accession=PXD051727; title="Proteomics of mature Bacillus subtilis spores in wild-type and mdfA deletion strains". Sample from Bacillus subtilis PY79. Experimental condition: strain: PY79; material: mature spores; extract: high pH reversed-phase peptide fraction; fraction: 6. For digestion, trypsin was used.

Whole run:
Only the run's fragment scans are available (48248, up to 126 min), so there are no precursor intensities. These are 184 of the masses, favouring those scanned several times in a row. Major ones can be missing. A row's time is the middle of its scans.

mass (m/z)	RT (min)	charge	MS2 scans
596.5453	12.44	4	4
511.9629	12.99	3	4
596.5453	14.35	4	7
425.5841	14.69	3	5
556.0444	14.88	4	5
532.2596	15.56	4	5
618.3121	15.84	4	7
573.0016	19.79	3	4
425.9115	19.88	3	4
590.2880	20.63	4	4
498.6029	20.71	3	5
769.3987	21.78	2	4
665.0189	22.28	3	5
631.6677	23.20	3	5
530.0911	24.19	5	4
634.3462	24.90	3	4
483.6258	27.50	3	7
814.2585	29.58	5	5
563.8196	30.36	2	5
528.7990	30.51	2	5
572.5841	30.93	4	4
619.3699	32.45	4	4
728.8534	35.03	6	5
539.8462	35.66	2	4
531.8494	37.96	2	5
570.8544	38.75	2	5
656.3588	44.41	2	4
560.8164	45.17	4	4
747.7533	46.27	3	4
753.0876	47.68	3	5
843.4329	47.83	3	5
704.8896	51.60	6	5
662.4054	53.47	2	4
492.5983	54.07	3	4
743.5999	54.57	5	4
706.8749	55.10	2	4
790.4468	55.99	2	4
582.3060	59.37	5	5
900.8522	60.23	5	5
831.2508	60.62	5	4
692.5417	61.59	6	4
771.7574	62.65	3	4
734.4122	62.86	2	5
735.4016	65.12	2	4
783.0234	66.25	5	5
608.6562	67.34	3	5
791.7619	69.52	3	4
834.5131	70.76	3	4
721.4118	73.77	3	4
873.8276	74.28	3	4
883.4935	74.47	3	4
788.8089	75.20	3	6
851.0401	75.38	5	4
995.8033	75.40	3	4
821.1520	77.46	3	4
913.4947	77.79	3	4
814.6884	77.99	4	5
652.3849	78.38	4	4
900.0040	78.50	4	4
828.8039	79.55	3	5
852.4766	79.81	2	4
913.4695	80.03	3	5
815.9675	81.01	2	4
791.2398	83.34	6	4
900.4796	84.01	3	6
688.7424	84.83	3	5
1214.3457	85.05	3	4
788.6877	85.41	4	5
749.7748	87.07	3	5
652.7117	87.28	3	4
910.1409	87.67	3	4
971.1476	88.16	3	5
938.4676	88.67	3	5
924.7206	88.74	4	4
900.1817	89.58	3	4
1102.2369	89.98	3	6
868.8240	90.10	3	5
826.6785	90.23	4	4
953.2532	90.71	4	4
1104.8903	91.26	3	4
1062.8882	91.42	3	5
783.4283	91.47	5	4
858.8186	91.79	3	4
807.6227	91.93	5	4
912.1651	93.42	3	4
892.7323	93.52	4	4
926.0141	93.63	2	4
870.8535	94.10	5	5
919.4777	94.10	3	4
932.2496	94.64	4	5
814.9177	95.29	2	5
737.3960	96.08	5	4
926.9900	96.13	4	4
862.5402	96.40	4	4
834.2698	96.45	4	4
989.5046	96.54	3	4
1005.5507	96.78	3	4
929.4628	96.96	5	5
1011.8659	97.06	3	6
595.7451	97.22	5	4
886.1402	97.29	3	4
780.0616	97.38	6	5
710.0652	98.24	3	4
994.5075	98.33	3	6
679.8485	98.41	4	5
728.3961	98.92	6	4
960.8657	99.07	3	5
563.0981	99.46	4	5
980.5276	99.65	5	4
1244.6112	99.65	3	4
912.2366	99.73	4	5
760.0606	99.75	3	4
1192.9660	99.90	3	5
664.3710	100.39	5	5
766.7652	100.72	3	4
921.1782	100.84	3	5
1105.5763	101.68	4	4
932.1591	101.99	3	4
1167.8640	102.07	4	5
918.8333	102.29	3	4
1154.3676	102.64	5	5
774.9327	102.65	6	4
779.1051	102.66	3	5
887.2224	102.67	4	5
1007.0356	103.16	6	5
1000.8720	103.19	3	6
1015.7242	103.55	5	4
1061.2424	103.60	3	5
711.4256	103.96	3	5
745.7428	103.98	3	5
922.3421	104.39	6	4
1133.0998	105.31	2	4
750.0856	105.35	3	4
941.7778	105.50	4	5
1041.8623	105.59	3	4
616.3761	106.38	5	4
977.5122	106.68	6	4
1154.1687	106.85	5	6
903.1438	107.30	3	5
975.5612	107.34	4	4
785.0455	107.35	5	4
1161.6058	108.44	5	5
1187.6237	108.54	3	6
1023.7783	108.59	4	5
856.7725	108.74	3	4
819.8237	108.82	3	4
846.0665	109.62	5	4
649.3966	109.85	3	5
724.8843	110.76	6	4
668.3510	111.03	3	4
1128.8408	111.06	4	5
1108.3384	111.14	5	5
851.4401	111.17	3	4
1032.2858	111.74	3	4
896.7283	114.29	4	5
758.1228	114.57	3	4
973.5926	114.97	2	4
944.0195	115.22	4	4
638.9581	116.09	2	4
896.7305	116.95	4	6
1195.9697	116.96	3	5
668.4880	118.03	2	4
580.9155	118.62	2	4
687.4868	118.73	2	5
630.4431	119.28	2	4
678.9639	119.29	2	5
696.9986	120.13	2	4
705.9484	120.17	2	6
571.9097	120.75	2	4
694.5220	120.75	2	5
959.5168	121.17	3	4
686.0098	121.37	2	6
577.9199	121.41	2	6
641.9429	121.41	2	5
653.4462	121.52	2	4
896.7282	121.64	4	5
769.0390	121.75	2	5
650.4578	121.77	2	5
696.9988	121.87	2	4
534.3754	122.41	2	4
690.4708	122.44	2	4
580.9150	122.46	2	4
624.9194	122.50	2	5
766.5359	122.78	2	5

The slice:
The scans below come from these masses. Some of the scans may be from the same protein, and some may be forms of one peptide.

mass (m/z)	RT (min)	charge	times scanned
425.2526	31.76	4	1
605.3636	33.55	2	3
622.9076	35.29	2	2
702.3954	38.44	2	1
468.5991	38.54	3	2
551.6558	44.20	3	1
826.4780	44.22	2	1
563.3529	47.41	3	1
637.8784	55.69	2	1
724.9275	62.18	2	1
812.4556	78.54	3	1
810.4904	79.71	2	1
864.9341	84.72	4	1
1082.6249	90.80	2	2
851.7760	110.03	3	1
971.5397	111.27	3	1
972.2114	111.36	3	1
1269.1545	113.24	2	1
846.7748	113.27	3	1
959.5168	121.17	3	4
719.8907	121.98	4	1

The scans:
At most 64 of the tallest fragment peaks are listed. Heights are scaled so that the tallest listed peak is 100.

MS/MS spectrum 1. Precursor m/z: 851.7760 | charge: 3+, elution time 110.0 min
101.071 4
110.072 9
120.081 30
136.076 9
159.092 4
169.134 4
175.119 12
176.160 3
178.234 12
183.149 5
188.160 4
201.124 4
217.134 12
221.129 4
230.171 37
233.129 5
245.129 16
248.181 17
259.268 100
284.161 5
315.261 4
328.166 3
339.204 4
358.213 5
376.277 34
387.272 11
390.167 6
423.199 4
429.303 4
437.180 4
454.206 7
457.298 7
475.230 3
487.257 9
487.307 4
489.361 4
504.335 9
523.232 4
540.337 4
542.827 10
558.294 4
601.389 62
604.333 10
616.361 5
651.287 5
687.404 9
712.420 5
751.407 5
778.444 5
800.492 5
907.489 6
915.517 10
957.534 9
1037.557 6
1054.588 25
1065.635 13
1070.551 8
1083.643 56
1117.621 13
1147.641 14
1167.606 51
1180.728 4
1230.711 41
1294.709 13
What each peak is:
y1 +R	175.119
y3 +VI	387.272
y6 +LYD	778.444
y7 +E	907.489
y8 +Y	1070.551
y9 +P	1167.606
b2 +[TMT6plex]-QV	457.298
b3 +M[Oxidation]	604.333
b4 +F	751.407
b3-CH4SO	540.337
b4-CH4SO	687.404
b5-CH4SO	800.492
b6-CH4SO	915.517
a2	429.303
immonium Q	101.071
immonium F	120.081
immonium Y	136.076
whole tag	230.171
Rank 1: [TMT6plex]-QVM[Oxidation]FIDM[Oxidation]LFPYELYDVIR
Match confidence: highly likely, 90%
Protein: Spore coat protein I (cotI, O34656)

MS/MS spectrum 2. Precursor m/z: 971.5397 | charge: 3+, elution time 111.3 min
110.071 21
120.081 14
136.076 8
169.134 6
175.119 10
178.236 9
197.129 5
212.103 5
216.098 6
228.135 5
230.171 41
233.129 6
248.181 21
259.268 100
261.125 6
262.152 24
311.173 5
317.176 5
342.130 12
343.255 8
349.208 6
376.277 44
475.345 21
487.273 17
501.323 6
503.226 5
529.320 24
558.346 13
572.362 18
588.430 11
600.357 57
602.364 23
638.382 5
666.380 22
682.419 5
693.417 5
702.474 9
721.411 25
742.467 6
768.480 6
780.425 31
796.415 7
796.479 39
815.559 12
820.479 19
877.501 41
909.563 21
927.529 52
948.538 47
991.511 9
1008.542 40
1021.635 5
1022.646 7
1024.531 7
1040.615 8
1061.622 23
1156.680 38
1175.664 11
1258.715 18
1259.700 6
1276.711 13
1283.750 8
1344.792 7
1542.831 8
What each peak is:
y1 +R	175.119
y5	602.364
y8 +PID	927.529
y9 +L	1040.615
y13	1542.831
b3 +[TMT6plex]-EAG	487.273
b4 +I	600.357
b6 +PV	796.479
b7 +I	909.563
b8 +L	1022.646
b10 +FN	1283.750
a4	572.362
a6	768.480
internal PYNQ	503.226
immonium F	120.081
immonium Y	136.076
whole tag	230.171
Rank 1: [TMT6plex]-EAGIPVILFNSPYNQLPIDSNIIR
Match confidence: highly likely, 90%
Protein: Putative nucleotidase YqfW (yqfW, P54480)

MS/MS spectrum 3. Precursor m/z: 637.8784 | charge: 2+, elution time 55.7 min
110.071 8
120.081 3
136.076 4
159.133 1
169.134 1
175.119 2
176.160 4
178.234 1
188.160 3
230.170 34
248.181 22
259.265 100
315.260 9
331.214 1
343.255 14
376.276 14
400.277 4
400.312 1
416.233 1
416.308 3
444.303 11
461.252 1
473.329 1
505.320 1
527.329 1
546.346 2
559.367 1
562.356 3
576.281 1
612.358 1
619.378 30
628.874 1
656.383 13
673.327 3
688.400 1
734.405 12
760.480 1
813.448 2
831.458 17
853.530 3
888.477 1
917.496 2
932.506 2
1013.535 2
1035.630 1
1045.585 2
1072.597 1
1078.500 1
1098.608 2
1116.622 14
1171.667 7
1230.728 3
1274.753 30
What each peak is:
y1 +K[TMT6plex]	376.276
y2 +W	562.356
y3 +G	619.378
y4 +N[Deamidated]	734.405
y5 +P	831.458
y5^2	416.233
y6 +T	932.506
b1 +[TMT6plex]-L	343.255
b2 +T	444.303
b4 +PN[Deamidated]	656.383
a1	315.260
a2	416.308
precursor-H2O^2	628.874
precursor	1274.753
whole tag	230.170
Rank 1: [TMT6plex]-LTPN[Deamidated]GWK[TMT6plex]
Match confidence: almost certain, 99%
Protein: Probable 2,4-dienoyl-CoA reductase [(2E)-enoyl-CoA-producing] (fadH, O34717)

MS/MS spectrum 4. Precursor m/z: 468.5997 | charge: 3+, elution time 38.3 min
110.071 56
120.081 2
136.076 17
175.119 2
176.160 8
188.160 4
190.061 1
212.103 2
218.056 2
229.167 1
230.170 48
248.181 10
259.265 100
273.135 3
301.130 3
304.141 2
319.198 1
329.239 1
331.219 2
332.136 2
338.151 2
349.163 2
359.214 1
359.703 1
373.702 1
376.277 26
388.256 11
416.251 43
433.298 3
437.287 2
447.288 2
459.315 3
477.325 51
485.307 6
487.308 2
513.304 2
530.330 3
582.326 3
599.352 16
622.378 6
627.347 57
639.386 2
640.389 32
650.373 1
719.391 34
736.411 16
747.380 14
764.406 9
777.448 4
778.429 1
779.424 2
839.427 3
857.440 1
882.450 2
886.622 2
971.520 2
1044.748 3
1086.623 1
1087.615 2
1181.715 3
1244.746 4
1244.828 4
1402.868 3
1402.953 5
What each peak is:
y1 +K[TMT6plex]	376.277
y2 +T	477.325
y3 +Y	640.389
y4 +H	777.448
b1 +[TMT6plex]-W	416.251
b2 +P	513.304
b3 +N	627.347
b4 +H	764.406
y2-H2O	459.315
y3-H2O	622.378
y6-NH3	971.520
b4-NH3	747.380
b4-H2O^2	373.702
a1	388.256
a2	485.307
a3	599.352
a4	736.411
internal PN	212.103
internal HY-CO	273.135
internal HY	301.130
internal PNH	349.163
immonium H	110.071
immonium Y	136.076
whole tag	230.170
Rank 1: [TMT6plex]-WPNHYTK[TMT6plex]
Match confidence: almost certain, 99%
Protein: Spore coat protein I (cotI, O34656)

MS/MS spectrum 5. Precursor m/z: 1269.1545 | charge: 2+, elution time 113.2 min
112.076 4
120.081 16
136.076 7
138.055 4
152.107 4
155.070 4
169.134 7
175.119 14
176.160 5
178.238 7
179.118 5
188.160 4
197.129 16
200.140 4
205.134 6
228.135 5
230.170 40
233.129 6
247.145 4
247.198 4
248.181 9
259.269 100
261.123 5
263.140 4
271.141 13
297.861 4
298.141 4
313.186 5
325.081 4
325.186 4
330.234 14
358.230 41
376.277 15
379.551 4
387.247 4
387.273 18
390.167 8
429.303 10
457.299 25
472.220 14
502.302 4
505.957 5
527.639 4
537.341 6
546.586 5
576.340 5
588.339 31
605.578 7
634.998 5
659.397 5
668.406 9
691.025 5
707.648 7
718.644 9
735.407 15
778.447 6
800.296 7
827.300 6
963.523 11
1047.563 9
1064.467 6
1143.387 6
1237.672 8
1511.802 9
Against scan 1, the neutral mass is about 16.01 Da lighter. The peaks in common include that scan's b2, y1, y3 and y6. Moved by the same mass: scan 1's b4 to 735.407.
What each peak is:
y1 +R	175.119
y3 +VI	387.273
y4 +D	502.302
y6 +LY	778.447
b1 +[TMT6plex]-Q	358.230
b2 +V	457.299
b3 +M	588.339
b4 +F	735.407
b6 +ID	963.523
a1	330.234
a2	429.303
internal PYE	390.167
immonium F	120.081
immonium Y	136.076
whole tag	230.170
Rank 1: [TMT6plex]-QVMFIDM[Oxidation]LFPYELYDVIR
Match confidence: almost certain, 99%
Protein: Spore coat protein I (cotI, O34656)

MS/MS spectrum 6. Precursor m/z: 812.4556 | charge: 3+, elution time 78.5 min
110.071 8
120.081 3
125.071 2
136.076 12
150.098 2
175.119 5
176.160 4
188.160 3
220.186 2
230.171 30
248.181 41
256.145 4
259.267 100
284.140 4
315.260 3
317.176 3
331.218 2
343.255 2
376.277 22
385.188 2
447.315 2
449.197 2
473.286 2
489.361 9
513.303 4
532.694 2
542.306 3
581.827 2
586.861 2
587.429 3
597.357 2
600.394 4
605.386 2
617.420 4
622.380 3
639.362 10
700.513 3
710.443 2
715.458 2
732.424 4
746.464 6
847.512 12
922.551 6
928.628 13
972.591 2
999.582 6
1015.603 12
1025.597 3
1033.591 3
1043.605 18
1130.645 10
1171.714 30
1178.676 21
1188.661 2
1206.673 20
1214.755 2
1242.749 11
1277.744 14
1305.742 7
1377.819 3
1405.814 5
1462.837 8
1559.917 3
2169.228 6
What each peak is:
y1 +K[TMT6plex]	376.277
y2 +L	489.361
y3 +Q	617.420
y4 +E	746.464
y5 +T	847.512
y6 +W	1033.591
y7 +P	1130.645
b7	1043.605
b8 +Y	1206.673
b9 +V	1305.742
y3-NH3	600.394
b3-NH3	597.357
b4-NH3	710.443
b7-H2O	1025.597
b7-H2O^2	513.303
b8-H2O	1188.661
a8	1178.676
a9	1277.744
internal PWT	385.188
immonium Y	136.076
whole tag	230.171
Rank 1: [TMT6plex]-DRLLQSTYVPWTEQLK[TMT6plex]
Match confidence: highly likely, 90%
Protein: Spore coat protein I (cotI, O34656)

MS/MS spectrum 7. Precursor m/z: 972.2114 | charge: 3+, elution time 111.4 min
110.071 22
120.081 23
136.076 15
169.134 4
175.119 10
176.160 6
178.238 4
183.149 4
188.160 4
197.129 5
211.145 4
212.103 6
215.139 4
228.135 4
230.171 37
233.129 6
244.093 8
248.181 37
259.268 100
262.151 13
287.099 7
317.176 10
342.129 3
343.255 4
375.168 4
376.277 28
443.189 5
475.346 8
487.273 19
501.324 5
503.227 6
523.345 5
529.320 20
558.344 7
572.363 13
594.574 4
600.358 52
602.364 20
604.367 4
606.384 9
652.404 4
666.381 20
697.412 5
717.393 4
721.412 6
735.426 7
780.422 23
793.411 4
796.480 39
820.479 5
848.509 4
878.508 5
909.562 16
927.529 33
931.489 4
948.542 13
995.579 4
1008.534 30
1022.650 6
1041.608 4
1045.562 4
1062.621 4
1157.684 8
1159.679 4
What each peak is:
y1 +R	175.119
y5	602.364
y6 +D	717.393
y8 +PI	927.529
b3 +[TMT6plex]-EAG	487.273
b4 +I	600.358
b5 +P	697.412
b6 +V	796.480
b7 +I	909.562
b8 +L	1022.650
a4	572.363
internal PYN	375.168
internal PYNQ	503.227
immonium F	120.081
immonium Y	136.076
whole tag	230.171
Rank 1: [TMT6plex]-EAGIPVILFNSPYNQLPIDSNIIR picked at isotope +2
Match confidence: highly likely, 85%
Protein: Putative nucleotidase YqfW (yqfW, P54480)

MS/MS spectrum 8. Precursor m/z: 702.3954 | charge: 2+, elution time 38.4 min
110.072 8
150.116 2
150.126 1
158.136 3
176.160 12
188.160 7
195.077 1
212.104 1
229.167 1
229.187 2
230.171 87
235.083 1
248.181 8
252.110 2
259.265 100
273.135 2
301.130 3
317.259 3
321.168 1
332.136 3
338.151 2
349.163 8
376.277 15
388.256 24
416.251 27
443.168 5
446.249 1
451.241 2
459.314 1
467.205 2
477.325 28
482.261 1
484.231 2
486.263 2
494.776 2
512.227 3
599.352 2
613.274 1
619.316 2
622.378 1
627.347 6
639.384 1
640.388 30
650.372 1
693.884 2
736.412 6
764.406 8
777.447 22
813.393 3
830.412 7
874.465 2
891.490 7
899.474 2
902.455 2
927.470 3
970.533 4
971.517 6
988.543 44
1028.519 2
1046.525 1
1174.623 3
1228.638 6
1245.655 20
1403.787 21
Same neutral mass as scan 4, in a different charge state and at about the same time. The peaks in common include scan 4's b1, b3, b4, y1, y2, y3 and y4.
What each peak is:
y1 +K[TMT6plex]	376.277
y2 +T	477.325
y3 +Y	640.388
y4 +H	777.447
y5 +N	891.490
y5^2	446.249
y6 +P	988.543
y6^2	494.776
b1 +[TMT6plex]-W	416.251
b3 +PN	627.347
b4 +H	764.406
b5 +Y	927.470
b6 +T	1028.519
y2-H2O	459.314
y3-H2O	622.378
y5-NH3	874.465
y6-H2O	970.533
y6-NH3	971.517
y6-NH3^2	486.263
a1	388.256
a3	599.352
a4	736.412
a5	899.474
precursor-NH3^2	693.884
precursor	1403.787
internal PN	212.104
internal NH	252.110
internal HY-CO	273.135
internal HY	301.130
internal PNH	349.163
internal PNHY	512.227
internal PNHYT	613.274
immonium H	110.072
whole tag	230.171
Rank 1: [TMT6plex]-WPNHYTK[TMT6plex]
Match confidence: almost certain, 99%
Protein: Spore coat protein I (cotI, O34656)

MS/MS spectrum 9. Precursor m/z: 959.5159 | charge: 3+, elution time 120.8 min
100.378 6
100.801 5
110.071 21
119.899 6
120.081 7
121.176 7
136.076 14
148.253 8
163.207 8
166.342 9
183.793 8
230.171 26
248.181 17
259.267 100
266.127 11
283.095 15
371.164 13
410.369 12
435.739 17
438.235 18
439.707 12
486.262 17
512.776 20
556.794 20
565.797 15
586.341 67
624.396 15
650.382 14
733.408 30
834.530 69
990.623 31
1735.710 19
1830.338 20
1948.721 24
What each peak is:
y3 +FTK[TMT6plex]	624.396
y5 +PI	834.530
y7 +GV	990.623
y10^2 +PPN[Deamidated]	650.382
b4	586.341
b5 +F	733.408
b6^2 +H	435.739
b7^2 +T	486.262
b8-H2O^2	512.776
immonium H	110.071
immonium F	120.081
immonium Y	136.076
whole tag	230.171
Rank 1: [TMT6plex]-GLADFHTASVGYQPPN[Deamidated]GVPIFTK[TMT6plex] picked at isotope +1
Match confidence: more likely than not, 75%
Other possibilities: [TMT6plex]-GLADFHTASVGYQ[Deamidated]PPN[Deamidated]GVPIFTK[TMT6plex] (less likely, 10%)
The 1 Da shift has two readings: isotope or deamidation.
Protein: Spore coat protein I (cotI, O34656)

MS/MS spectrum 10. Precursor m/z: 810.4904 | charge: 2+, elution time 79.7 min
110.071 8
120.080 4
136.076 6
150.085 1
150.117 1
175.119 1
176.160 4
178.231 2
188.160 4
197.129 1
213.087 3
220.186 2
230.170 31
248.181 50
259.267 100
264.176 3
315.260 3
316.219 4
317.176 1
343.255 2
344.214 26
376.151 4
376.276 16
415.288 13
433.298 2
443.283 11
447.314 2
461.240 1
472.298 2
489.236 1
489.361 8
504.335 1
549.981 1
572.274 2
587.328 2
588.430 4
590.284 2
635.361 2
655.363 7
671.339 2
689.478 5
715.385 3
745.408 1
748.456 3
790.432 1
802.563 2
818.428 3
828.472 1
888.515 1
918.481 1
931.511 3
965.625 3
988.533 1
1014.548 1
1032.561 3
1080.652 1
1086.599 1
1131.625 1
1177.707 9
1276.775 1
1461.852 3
What each peak is:
y1 +K[TMT6plex]	376.276
y2 +L	489.361
y3 +V	588.430
y4 +T	689.478
y5 +L	802.563
y6 +Y	965.625
y7 +D	1080.652
y8 +P	1177.707
y9 +V	1276.775
b1 +[TMT6plex]-N	344.214
b2 +V	443.283
b4 +PD	655.363
b5 +Y	818.428
b6 +L	931.511
b7 +T	1032.561
b8 +V	1131.625
b7-H2O	1014.548
a1	316.219
a2	415.288
a5	790.432
internal PDY	376.151
internal PDYL	489.236
internal PDYLT	590.284
immonium Y	136.076
whole tag	230.170
Rank 1: [TMT6plex]-NVPDYLTVLK[TMT6plex]
Match confidence: almost certain, 99%
Protein: Demethylmenaquinone methyltransferase (menG, P31113)

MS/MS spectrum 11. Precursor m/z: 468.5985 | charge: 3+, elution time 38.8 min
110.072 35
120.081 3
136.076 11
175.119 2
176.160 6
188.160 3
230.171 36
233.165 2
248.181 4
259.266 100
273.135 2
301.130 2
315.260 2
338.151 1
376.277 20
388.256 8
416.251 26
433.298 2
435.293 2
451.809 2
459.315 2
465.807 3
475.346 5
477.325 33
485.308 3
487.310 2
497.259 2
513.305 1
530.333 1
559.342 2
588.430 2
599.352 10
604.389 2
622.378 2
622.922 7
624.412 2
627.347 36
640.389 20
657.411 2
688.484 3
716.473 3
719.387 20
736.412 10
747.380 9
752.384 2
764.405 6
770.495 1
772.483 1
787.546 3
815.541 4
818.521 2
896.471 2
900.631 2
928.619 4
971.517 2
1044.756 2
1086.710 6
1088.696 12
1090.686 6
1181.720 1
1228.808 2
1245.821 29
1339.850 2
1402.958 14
The same neutral mass as scan 8, in a different charge state and at about the same time. Shared peaks include scan 8's b1, b3, b4, y1, y2 and y3.
What each peak is:
y1 +K[TMT6plex]	376.277
y2 +T	477.325
y3 +Y	640.389
b1 +[TMT6plex]-W	416.251
b2 +P	513.305
b3 +N	627.347
b4 +H	764.405
y2-H2O	459.315
y3-H2O	622.378
y6-NH3	971.517
b4-NH3	747.380
a1	388.256
a2	485.308
a3	599.352
a4	736.412
internal HY-CO	273.135
internal HY	301.130
immonium H	110.072
immonium Y	136.076
whole tag	230.171
Rank 1: [TMT6plex]-WPNHYTK[TMT6plex]
Match confidence: almost certain, 99%
Protein: Spore coat protein I (cotI, O34656)

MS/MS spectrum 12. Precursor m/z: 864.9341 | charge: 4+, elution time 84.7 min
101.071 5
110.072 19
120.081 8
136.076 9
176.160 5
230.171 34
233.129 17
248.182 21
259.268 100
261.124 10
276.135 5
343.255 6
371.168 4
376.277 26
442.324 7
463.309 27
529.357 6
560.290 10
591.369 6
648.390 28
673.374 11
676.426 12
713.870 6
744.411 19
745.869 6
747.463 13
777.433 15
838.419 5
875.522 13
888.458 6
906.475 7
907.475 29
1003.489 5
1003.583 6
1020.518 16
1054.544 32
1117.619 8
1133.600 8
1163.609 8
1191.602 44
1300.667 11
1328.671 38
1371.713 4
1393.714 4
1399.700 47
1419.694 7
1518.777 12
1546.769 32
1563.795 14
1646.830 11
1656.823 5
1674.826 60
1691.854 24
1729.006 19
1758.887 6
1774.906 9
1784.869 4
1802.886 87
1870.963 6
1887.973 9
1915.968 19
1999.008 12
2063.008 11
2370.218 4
What each peak is:
y1 +K[TMT6plex]	376.277
y2 +S	463.309
y3 +Q	591.369
y4 +G	648.390
y5 +E	777.433
y6 +E	906.475
y7 +N	1020.518
y8 +L	1133.600
y10 +PY	1393.714
b3 +[TMT6plex]-NSE	560.290
b4 +L	673.374
b5 +A	744.411
b6 +Y	907.475
b7 +F	1054.544
b8 +H	1191.602
b9 +H	1328.671
b10 +A	1399.700
b11 +F	1546.769
b12 +Q	1674.826
b13 +Q	1802.886
b14 +I	1915.968
b15 +M[Oxidation]	2063.008
y6-H2O	888.458
y7-NH3	1003.489
b12-H2O	1656.823
b13-H2O	1784.869
b15-CH4SO	1999.008
a8	1163.609
a9	1300.667
a10	1371.713
a11	1518.777
a12	1646.830
a14	1887.973
internal PY-CO	233.129
internal PY	261.124
internal FQ	276.135
immonium Q	101.071
immonium H	110.072
immonium F	120.081
immonium Y	136.076
whole tag	230.171
Rank 1: [TMT6plex]-NSELAYFHHAFQQIM[Oxidation]PYLNEEGQSK[TMT6plex] picked at isotope +1
Match confidence: almost certain, 99%
Protein: Uncharacterized protein YfhS (yfhS, O31585)

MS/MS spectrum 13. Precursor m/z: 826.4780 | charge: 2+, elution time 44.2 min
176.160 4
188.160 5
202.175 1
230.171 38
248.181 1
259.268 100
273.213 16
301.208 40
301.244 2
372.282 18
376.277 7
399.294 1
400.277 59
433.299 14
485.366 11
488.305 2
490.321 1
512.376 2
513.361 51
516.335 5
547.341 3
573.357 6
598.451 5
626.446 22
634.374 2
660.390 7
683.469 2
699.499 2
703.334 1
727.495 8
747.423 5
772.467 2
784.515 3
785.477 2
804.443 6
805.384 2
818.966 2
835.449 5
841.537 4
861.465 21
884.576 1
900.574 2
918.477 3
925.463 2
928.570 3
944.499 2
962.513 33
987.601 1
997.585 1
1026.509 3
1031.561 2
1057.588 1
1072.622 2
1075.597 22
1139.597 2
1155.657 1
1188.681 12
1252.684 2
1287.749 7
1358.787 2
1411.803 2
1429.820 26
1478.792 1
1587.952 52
What each peak is:
y1 +K[TMT6plex]	376.277
y2 +G	433.299
y8	925.463
y9 +T	1026.509
y10 +I	1139.597
y11 +I	1252.684
b1 +[TMT6plex]-A	301.208
b2 +V	400.277
b3 +I	513.361
b4 +I	626.446
b5 +T	727.495
b6 +G	784.515
b7 +G	841.537
b8 +S	928.570
b10 +SG	1072.622
y3-CH4SO	516.335
y4-CH4SO	573.357
y5-CH4SO	660.390
y6-CH4SO	747.423
y7-CH4SO	804.443
y8-CH4SO	861.465
y9-CH4SO	962.513
y10-CH4SO	1075.597
y11-CH4SO	1188.681
y12-CH4SO	1287.749
b9-H2O	997.585
b11-CH4SO	1155.657
a1	273.213
a2	372.282
a3	485.366
a4	598.451
a5	699.499
a8	900.574
whole tag	230.171
Rank 1: [TMT6plex]-AVIITGGSSGM[Oxidation]GK[TMT6plex]
Match confidence: almost certain, 99%
Protein: Probable 2,4-dienoyl-CoA reductase [(2E)-enoyl-CoA-producing] (fadH, O34717)

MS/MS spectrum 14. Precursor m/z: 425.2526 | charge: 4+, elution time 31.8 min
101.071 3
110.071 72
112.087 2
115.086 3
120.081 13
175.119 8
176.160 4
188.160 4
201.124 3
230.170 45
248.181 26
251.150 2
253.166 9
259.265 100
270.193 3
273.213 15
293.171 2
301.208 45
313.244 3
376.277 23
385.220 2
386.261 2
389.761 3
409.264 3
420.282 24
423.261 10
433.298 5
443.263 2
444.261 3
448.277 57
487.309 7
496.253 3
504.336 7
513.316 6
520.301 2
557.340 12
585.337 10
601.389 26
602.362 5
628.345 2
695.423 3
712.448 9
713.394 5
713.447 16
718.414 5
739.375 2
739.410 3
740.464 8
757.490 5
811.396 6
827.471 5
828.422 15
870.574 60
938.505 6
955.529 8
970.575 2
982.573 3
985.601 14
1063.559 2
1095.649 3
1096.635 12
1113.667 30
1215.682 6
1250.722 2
What each peak is:
y1 +K[TMT6plex]	376.277
y2 +Q	504.336
y3 +P	601.389
y4 +R	757.490
y4^3	253.166
y5 +I	870.574
y6 +D	985.601
y7 +Q	1113.667
y8 +H	1250.722
b1 +[TMT6plex]-A	301.208
b2 +F	448.277
b3 +H	585.337
b3^2	293.171
b4 +Q	713.394
b5 +D	828.422
y2-NH3	487.309
y4-NH3	740.464
y7-H2O	1095.649
y7-NH3	1096.635
b5-NH3	811.396
a1	273.213
a2	420.282
internal IR	270.193
internal DIR	385.220
immonium Q	101.071
immonium H	110.071
immonium R-NH3	112.087
immonium F	120.081
whole tag	230.170
Rank 1: [TMT6plex]-AFHQDIRPQK[TMT6plex]
Match confidence: almost certain, 99%
Protein: Homoserine O-acetyltransferase (metAA, P54167)

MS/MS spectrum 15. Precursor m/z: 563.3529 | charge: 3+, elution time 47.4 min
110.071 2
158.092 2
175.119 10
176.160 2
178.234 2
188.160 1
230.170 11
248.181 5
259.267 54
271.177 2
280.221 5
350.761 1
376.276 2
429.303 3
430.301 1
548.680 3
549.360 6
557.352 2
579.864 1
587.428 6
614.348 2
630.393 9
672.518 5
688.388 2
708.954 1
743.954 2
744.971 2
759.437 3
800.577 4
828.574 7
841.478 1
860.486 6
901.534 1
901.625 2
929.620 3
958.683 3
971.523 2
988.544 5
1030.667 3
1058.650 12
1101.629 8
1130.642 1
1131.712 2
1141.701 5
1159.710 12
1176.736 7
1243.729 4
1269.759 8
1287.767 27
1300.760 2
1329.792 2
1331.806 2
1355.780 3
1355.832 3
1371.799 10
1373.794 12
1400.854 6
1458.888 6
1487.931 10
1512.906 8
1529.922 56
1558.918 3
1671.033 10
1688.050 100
What each peak is:
y1 +R	175.119
y5	630.393
y6 +E	759.437
y7 +T	860.486
y8 +Q	988.544
y9 +I	1101.629
b1 +[TMT6plex]-K[TMT6plex]	587.428
b2^2 +I	350.761
b3 +Q	828.574
b4 +T	929.620
b6 +ET	1159.710
b7 +Q	1287.767
b8 +L	1400.854
y1-NH3	158.092
y2-NH3	271.177
y8-NH3	971.523
b6-H2O	1141.701
b7-H2O	1269.759
a2	672.518
a3	800.577
a4	901.625
a6	1131.712
precursor-H2O^3	557.352
precursor	1688.050
whole tag	230.170
Rank 1: [TMT6plex]-K[TMT6plex]IQTETQLLR
Match confidence: almost certain, 99%
Protein: Homoserine O-acetyltransferase (metAA, P54167)

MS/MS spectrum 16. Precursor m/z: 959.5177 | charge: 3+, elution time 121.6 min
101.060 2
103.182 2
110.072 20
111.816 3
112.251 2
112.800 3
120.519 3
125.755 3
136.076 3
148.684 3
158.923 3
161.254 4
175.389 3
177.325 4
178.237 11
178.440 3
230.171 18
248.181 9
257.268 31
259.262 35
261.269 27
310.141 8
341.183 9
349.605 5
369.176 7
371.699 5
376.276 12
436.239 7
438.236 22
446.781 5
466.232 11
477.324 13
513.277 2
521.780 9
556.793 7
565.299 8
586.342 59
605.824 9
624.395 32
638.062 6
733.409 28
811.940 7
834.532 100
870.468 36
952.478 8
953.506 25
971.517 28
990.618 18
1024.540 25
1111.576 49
What each peak is:
y1 +K[TMT6plex]	376.276
y2 +T	477.324
y3 +F	624.395
y5 +PI	834.532
y7 +GV	990.618
b4	586.342
b5 +F	733.409
b6 +H	870.468
b7 +T	971.517
b8^2 +A	521.780
b9^2 +S	565.299
b8-H2O	1024.540
b9-H2O	1111.576
b10-H2O^2	605.824
precursor-NH3^3	953.506
internal PPN[Deamidated]	310.141
internal PN[Deamidated]GV	369.176
internal PPN[Deamidated]GV	466.232
immonium H	110.072
immonium Y	136.076
whole tag	230.171
Rank 1: [TMT6plex]-GLADFHTASVGYQPPN[Deamidated]GVPIFTK[TMT6plex] picked at isotope +1
Match confidence: highly likely, 90%
Protein: Spore coat protein I (cotI, O34656)

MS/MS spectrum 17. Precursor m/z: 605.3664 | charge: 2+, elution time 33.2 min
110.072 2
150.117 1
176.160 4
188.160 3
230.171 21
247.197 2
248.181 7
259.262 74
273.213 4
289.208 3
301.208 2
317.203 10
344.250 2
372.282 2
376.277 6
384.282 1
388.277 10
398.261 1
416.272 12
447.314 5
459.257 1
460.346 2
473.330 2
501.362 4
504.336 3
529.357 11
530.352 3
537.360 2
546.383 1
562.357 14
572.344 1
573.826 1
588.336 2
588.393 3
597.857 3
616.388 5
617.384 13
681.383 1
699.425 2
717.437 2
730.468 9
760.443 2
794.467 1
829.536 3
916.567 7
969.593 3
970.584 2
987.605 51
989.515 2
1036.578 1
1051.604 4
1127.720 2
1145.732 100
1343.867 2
What each peak is: no ion series assigned
Rank 1: not identified

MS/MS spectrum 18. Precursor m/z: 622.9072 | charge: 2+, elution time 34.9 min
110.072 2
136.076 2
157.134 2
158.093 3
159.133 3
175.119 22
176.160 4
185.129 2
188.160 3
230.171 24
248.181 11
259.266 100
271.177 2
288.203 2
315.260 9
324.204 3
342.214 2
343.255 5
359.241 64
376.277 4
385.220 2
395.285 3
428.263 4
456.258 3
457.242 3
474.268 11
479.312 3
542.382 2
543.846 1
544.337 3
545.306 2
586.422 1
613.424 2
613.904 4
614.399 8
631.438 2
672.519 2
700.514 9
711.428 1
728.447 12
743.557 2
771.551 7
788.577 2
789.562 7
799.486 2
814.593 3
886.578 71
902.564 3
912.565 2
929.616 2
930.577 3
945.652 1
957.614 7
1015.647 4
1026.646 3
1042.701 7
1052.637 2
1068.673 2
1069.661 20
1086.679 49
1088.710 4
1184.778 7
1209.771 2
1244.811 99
What each peak is:
y1 +R	175.119
y2 +L	288.203
y3 +A	359.241
y4 +N[Deamidated]	474.268
y5 +A	545.306
y6 +K[TMT6plex]	902.564
b1 +[TMT6plex]-I	343.255
b2 +K[TMT6plex]	700.514
b3 +A	771.551
b4 +N[Deamidated]	886.578
b5 +A	957.614
b5^2	479.312
y1-NH3	158.093
y2-NH3	271.177
y3-NH3	342.214
y4-H2O	456.258
y4-NH3	457.242
a1	315.260
a2	672.519
a3	743.557
a5	929.616
precursor-H2O^2	613.904
precursor-NH3^2	614.399
precursor	1244.811
whole tag	230.171
Rank 1: [TMT6plex]-IK[TMT6plex]AN[Deamidated]ALR
Match confidence: almost certain, 99%
Protein: Spore coat protein I (cotI, O34656)

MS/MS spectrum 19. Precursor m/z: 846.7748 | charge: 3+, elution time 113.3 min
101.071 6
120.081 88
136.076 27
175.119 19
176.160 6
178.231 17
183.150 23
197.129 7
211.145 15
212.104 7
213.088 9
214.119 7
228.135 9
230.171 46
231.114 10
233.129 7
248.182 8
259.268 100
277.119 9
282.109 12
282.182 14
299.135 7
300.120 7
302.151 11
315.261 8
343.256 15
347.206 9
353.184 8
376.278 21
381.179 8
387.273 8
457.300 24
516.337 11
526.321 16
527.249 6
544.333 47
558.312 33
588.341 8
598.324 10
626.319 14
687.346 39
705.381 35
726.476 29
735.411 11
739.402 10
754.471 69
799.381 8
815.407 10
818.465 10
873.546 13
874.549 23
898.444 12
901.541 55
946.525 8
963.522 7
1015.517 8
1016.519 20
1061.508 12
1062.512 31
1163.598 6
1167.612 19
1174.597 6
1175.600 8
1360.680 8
What each peak is:
y1 +R	175.119
y3 +VI	387.273
y9	1167.612
b2 +[TMT6plex]-QV	457.300
b3 +M	588.341
b4 +F	735.411
b6 +ID	963.522
y11-H2O^2	705.381
immonium Q	101.071
immonium F	120.081
immonium Y	136.076
whole tag	230.171
Rank 1: [TMT6plex]-QVMFIDM[Oxidation]LFPYELYDVIR picked at isotope +1
Match confidence: about even, 45%
Protein: Spore coat protein I (cotI, O34656), if the peptide is right

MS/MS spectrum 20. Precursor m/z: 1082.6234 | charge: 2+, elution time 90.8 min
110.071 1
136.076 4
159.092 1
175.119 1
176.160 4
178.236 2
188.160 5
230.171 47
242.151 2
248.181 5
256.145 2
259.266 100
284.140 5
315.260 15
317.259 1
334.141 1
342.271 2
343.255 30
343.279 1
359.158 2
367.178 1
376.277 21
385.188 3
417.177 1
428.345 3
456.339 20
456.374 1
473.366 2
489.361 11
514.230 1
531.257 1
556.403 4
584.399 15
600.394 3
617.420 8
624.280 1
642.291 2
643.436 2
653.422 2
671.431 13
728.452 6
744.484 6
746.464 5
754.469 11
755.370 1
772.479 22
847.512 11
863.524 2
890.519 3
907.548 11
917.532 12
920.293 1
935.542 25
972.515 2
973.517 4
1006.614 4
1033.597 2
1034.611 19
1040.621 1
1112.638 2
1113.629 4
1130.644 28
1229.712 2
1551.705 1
Relative to scan 6, the neutral mass is about 271.11 Da lighter. Shared peaks include scan 6's y1, y2, y3, y4, y5, y6 and y7. Moved by the same mass: scan 6's b7 to 772.479 (b5 here), b8 to 935.542 (b6 here), b9 to 1034.611 (b7 here).
What each peak is:
y1 +K[TMT6plex]	376.277
y2 +L	489.361
y3 +Q	617.420
y4 +E	746.464
y5 +T	847.512
y6 +W	1033.597
y7 +P	1130.644
y8 +V	1229.712
b1 +[TMT6plex]-L	343.255
b2 +L	456.339
b3 +Q	584.399
b4 +S	671.431
b5 +T	772.479
b6 +Y	935.542
b7 +V	1034.611
y3-NH3	600.394
y4-H2O	728.452
y7-H2O	1112.638
b4-H2O	653.422
b5-H2O	754.469
b6-H2O	917.532
a1	315.260
a2	428.345
a3	556.403
a4	643.436
a5	744.484
a6	907.548
a7	1006.614
internal LQ	242.151
internal PW-CO	256.145
internal PW	284.140
internal TEQ	359.158
internal PWT-H2O	367.178
internal PWT	385.188
internal WTE	417.177
internal PWTE	514.230
internal PWTEQ	642.291
internal PWTEQL	755.370
immonium Y	136.076
immonium W	159.092
whole tag	230.171
Rank 1: [TMT6plex]-LLQSTYVPWTEQLK[TMT6plex]
Match confidence: almost certain, 99%
Protein: Spore coat protein I (cotI, O34656)

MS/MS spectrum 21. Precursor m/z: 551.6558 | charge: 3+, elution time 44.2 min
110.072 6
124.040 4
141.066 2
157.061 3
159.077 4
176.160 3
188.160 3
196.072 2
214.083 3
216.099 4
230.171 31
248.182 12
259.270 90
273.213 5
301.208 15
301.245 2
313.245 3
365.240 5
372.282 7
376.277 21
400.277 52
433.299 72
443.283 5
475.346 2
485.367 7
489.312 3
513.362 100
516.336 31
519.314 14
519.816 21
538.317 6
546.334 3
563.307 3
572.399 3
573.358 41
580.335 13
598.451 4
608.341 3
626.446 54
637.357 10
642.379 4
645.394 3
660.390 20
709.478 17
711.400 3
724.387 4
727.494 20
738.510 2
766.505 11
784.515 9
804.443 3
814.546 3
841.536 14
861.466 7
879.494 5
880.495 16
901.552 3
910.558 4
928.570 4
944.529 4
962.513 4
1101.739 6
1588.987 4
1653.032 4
What each peak is:
y1 +K[TMT6plex]	376.277
y2 +G	433.299
y3 +M[Oxidation]	580.335
y4 +G	637.357
y5 +S	724.387
b1 +[TMT6plex]-A	301.208
b2 +V	400.277
b3 +I	513.362
b4 +I	626.446
b5 +T	727.494
b6 +G	784.515
b7 +G	841.536
b8 +S	928.570
y3-CH4SO	516.336
y3-NH3	563.307
y4-CH4SO	573.358
y5-CH4SO	660.390
y7-CH4SO	804.443
y8-CH4SO	861.466
y9-CH4SO	962.513
b5-H2O	709.478
b6-H2O	766.505
b8-H2O	910.558
a1	273.213
a2	372.282
a3	485.367
a4	598.451
internal TG-H2O	141.066
internal TG	159.077
internal TGG	216.099
whole tag	230.171
Rank 1: [TMT6plex]-AVIITGGSSGM[Oxidation]GK[TMT6plex] picked at isotope +1
Match confidence: almost certain, 99%
Protein: Probable 2,4-dienoyl-CoA reductase [(2E)-enoyl-CoA-producing] (fadH, O34717)

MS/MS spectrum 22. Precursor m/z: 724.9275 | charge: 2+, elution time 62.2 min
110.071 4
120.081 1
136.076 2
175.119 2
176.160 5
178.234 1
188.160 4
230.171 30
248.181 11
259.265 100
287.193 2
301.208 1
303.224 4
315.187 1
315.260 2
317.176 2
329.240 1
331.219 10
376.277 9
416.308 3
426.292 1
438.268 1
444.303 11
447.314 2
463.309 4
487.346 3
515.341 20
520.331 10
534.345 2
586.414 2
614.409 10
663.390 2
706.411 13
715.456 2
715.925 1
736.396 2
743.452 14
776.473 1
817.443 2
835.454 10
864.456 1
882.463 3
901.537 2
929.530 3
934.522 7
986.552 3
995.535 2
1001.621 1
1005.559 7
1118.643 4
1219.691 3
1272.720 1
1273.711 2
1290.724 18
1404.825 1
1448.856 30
What each peak is:
y1 +K[TMT6plex]	376.277
y2 +S	463.309
y3 +G	520.331
y4 +W	706.411
y5 +E	835.454
y6 +V	934.522
y7 +A	1005.559
y8 +L	1118.643
b1 +[TMT6plex]-T	331.219
b2 +L	444.303
b3 +A	515.341
b4 +V	614.409
b5 +E	743.452
b6 +W	929.530
b7 +G	986.552
y5-H2O	817.443
b2-H2O	426.292
a1	303.224
a2	416.308
a3	487.346
a4	586.414
a5	715.456
a6	901.537
precursor-H2O^2	715.925
precursor	1448.856
whole tag	230.171
Rank 1: [TMT6plex]-TLAVEWGSK[TMT6plex]
Match confidence: almost certain, 99%
Protein: Probable 2,4-dienoyl-CoA reductase [(2E)-enoyl-CoA-producing] (fadH, O34717)

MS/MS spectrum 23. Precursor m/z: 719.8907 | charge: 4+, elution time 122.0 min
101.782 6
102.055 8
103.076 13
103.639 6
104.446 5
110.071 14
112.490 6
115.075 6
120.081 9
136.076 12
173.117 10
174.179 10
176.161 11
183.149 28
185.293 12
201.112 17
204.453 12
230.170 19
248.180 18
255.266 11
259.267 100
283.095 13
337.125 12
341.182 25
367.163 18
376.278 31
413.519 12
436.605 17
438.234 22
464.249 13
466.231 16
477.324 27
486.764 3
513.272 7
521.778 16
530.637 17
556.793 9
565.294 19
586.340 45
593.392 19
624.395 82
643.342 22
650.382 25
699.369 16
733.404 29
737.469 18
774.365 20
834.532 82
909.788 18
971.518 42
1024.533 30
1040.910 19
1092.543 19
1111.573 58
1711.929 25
What each peak is:
y1 +K[TMT6plex]	376.278
y2 +T	477.324
y3 +F	624.395
y4 +I	737.469
y5 +P	834.532
y10^2	650.382
b4	586.340
b5 +F	733.404
b7 +HT	971.518
b8^2 +A	521.778
b9^2 +S	565.294
b11^2 +VG	643.342
b8-H2O	1024.533
b9-H2O	1111.573
internal PPN[Deamidated]G	367.163
internal PPN[Deamidated]GV	466.231
immonium H	110.071
immonium F	120.081
immonium Y	136.076
whole tag	230.170
Rank 1: [TMT6plex]-GLADFHTASVGYQPPN[Deamidated]GVPIFTK[TMT6plex] picked at isotope +1
Match confidence: highly likely, 90%
Protein: Spore coat protein I (cotI, O34656)

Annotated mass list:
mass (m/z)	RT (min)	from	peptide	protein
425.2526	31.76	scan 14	[TMT6plex]-AFHQDIRPQK[TMT6plex]	metAA
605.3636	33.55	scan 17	unknown	-
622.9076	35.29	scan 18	[TMT6plex]-IK[TMT6plex]AN[Deamidated]ALR	cotI
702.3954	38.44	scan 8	[TMT6plex]-WPNHYTK[TMT6plex]	cotI
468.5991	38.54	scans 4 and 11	[TMT6plex]-WPNHYTK[TMT6plex]	cotI
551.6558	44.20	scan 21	[TMT6plex]-AVIITGGSSGM[Oxidation]GK[TMT6plex] picked at isotope +1	fadH
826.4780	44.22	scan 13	[TMT6plex]-AVIITGGSSGM[Oxidation]GK[TMT6plex]	fadH
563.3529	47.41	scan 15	[TMT6plex]-K[TMT6plex]IQTETQLLR	metAA
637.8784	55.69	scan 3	[TMT6plex]-LTPN[Deamidated]GWK[TMT6plex]	fadH
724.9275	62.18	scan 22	[TMT6plex]-TLAVEWGSK[TMT6plex]	fadH
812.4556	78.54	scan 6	[TMT6plex]-DRLLQSTYVPWTEQLK[TMT6plex]	cotI
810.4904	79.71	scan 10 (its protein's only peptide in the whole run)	[TMT6plex]-NVPDYLTVLK[TMT6plex]	menG (rests on one peptide)
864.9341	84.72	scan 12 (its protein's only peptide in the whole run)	[TMT6plex]-NSELAYFHHAFQQIM[Oxidation]PYLNEEGQSK[TMT6plex] picked at isotope +1	yfhS (rests on one peptide)
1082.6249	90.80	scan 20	[TMT6plex]-LLQSTYVPWTEQLK[TMT6plex]	cotI
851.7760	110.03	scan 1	[TMT6plex]-QVM[Oxidation]FIDM[Oxidation]LFPYELYDVIR	cotI
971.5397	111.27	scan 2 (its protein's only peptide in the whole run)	[TMT6plex]-EAGIPVILFNSPYNQLPIDSNIIR	yqfW (rests on one peptide)
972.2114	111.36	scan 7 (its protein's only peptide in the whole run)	[TMT6plex]-EAGIPVILFNSPYNQLPIDSNIIR picked at isotope +2	yqfW (rests on one peptide)
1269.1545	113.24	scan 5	[TMT6plex]-QVMFIDM[Oxidation]LFPYELYDVIR	cotI
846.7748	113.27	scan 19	[TMT6plex]-QVMFIDM[Oxidation]LFPYELYDVIR picked at isotope +1 (only a guess)	cotI, if the peptide is right
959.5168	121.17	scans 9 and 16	[TMT6plex]-GLADFHTASVGYQPPN[Deamidated]GVPIFTK[TMT6plex] picked at isotope +1	cotI
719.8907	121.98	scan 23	[TMT6plex]-GLADFHTASVGYQPPN[Deamidated]GVPIFTK[TMT6plex] picked at isotope +1	cotI

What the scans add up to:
- Scans 1, 4, 5, 6, 8, 9, 11, 16, 18, 20 and 23: 6 peptides of Spore coat protein I (cotI, O34656). These scans cover residues 143-165, 169-175, 215-230, 308-325 and 348-354 of its 357 residues. Scan 19 may belong here too.
- Scans 3, 13, 21 and 22: 3 peptides of Probable 2,4-dienoyl-CoA reductase [(2E)-enoyl-CoA-producing] (fadH, O34717). These scans cover residues 5-17, 99-105 and 166-174 of its 254 residues.
- Scans 14 and 15: 2 peptides of Homoserine O-acetyltransferase (metAA, P54167). These scans cover residues 28-37 and 47-56 of its 301 residues.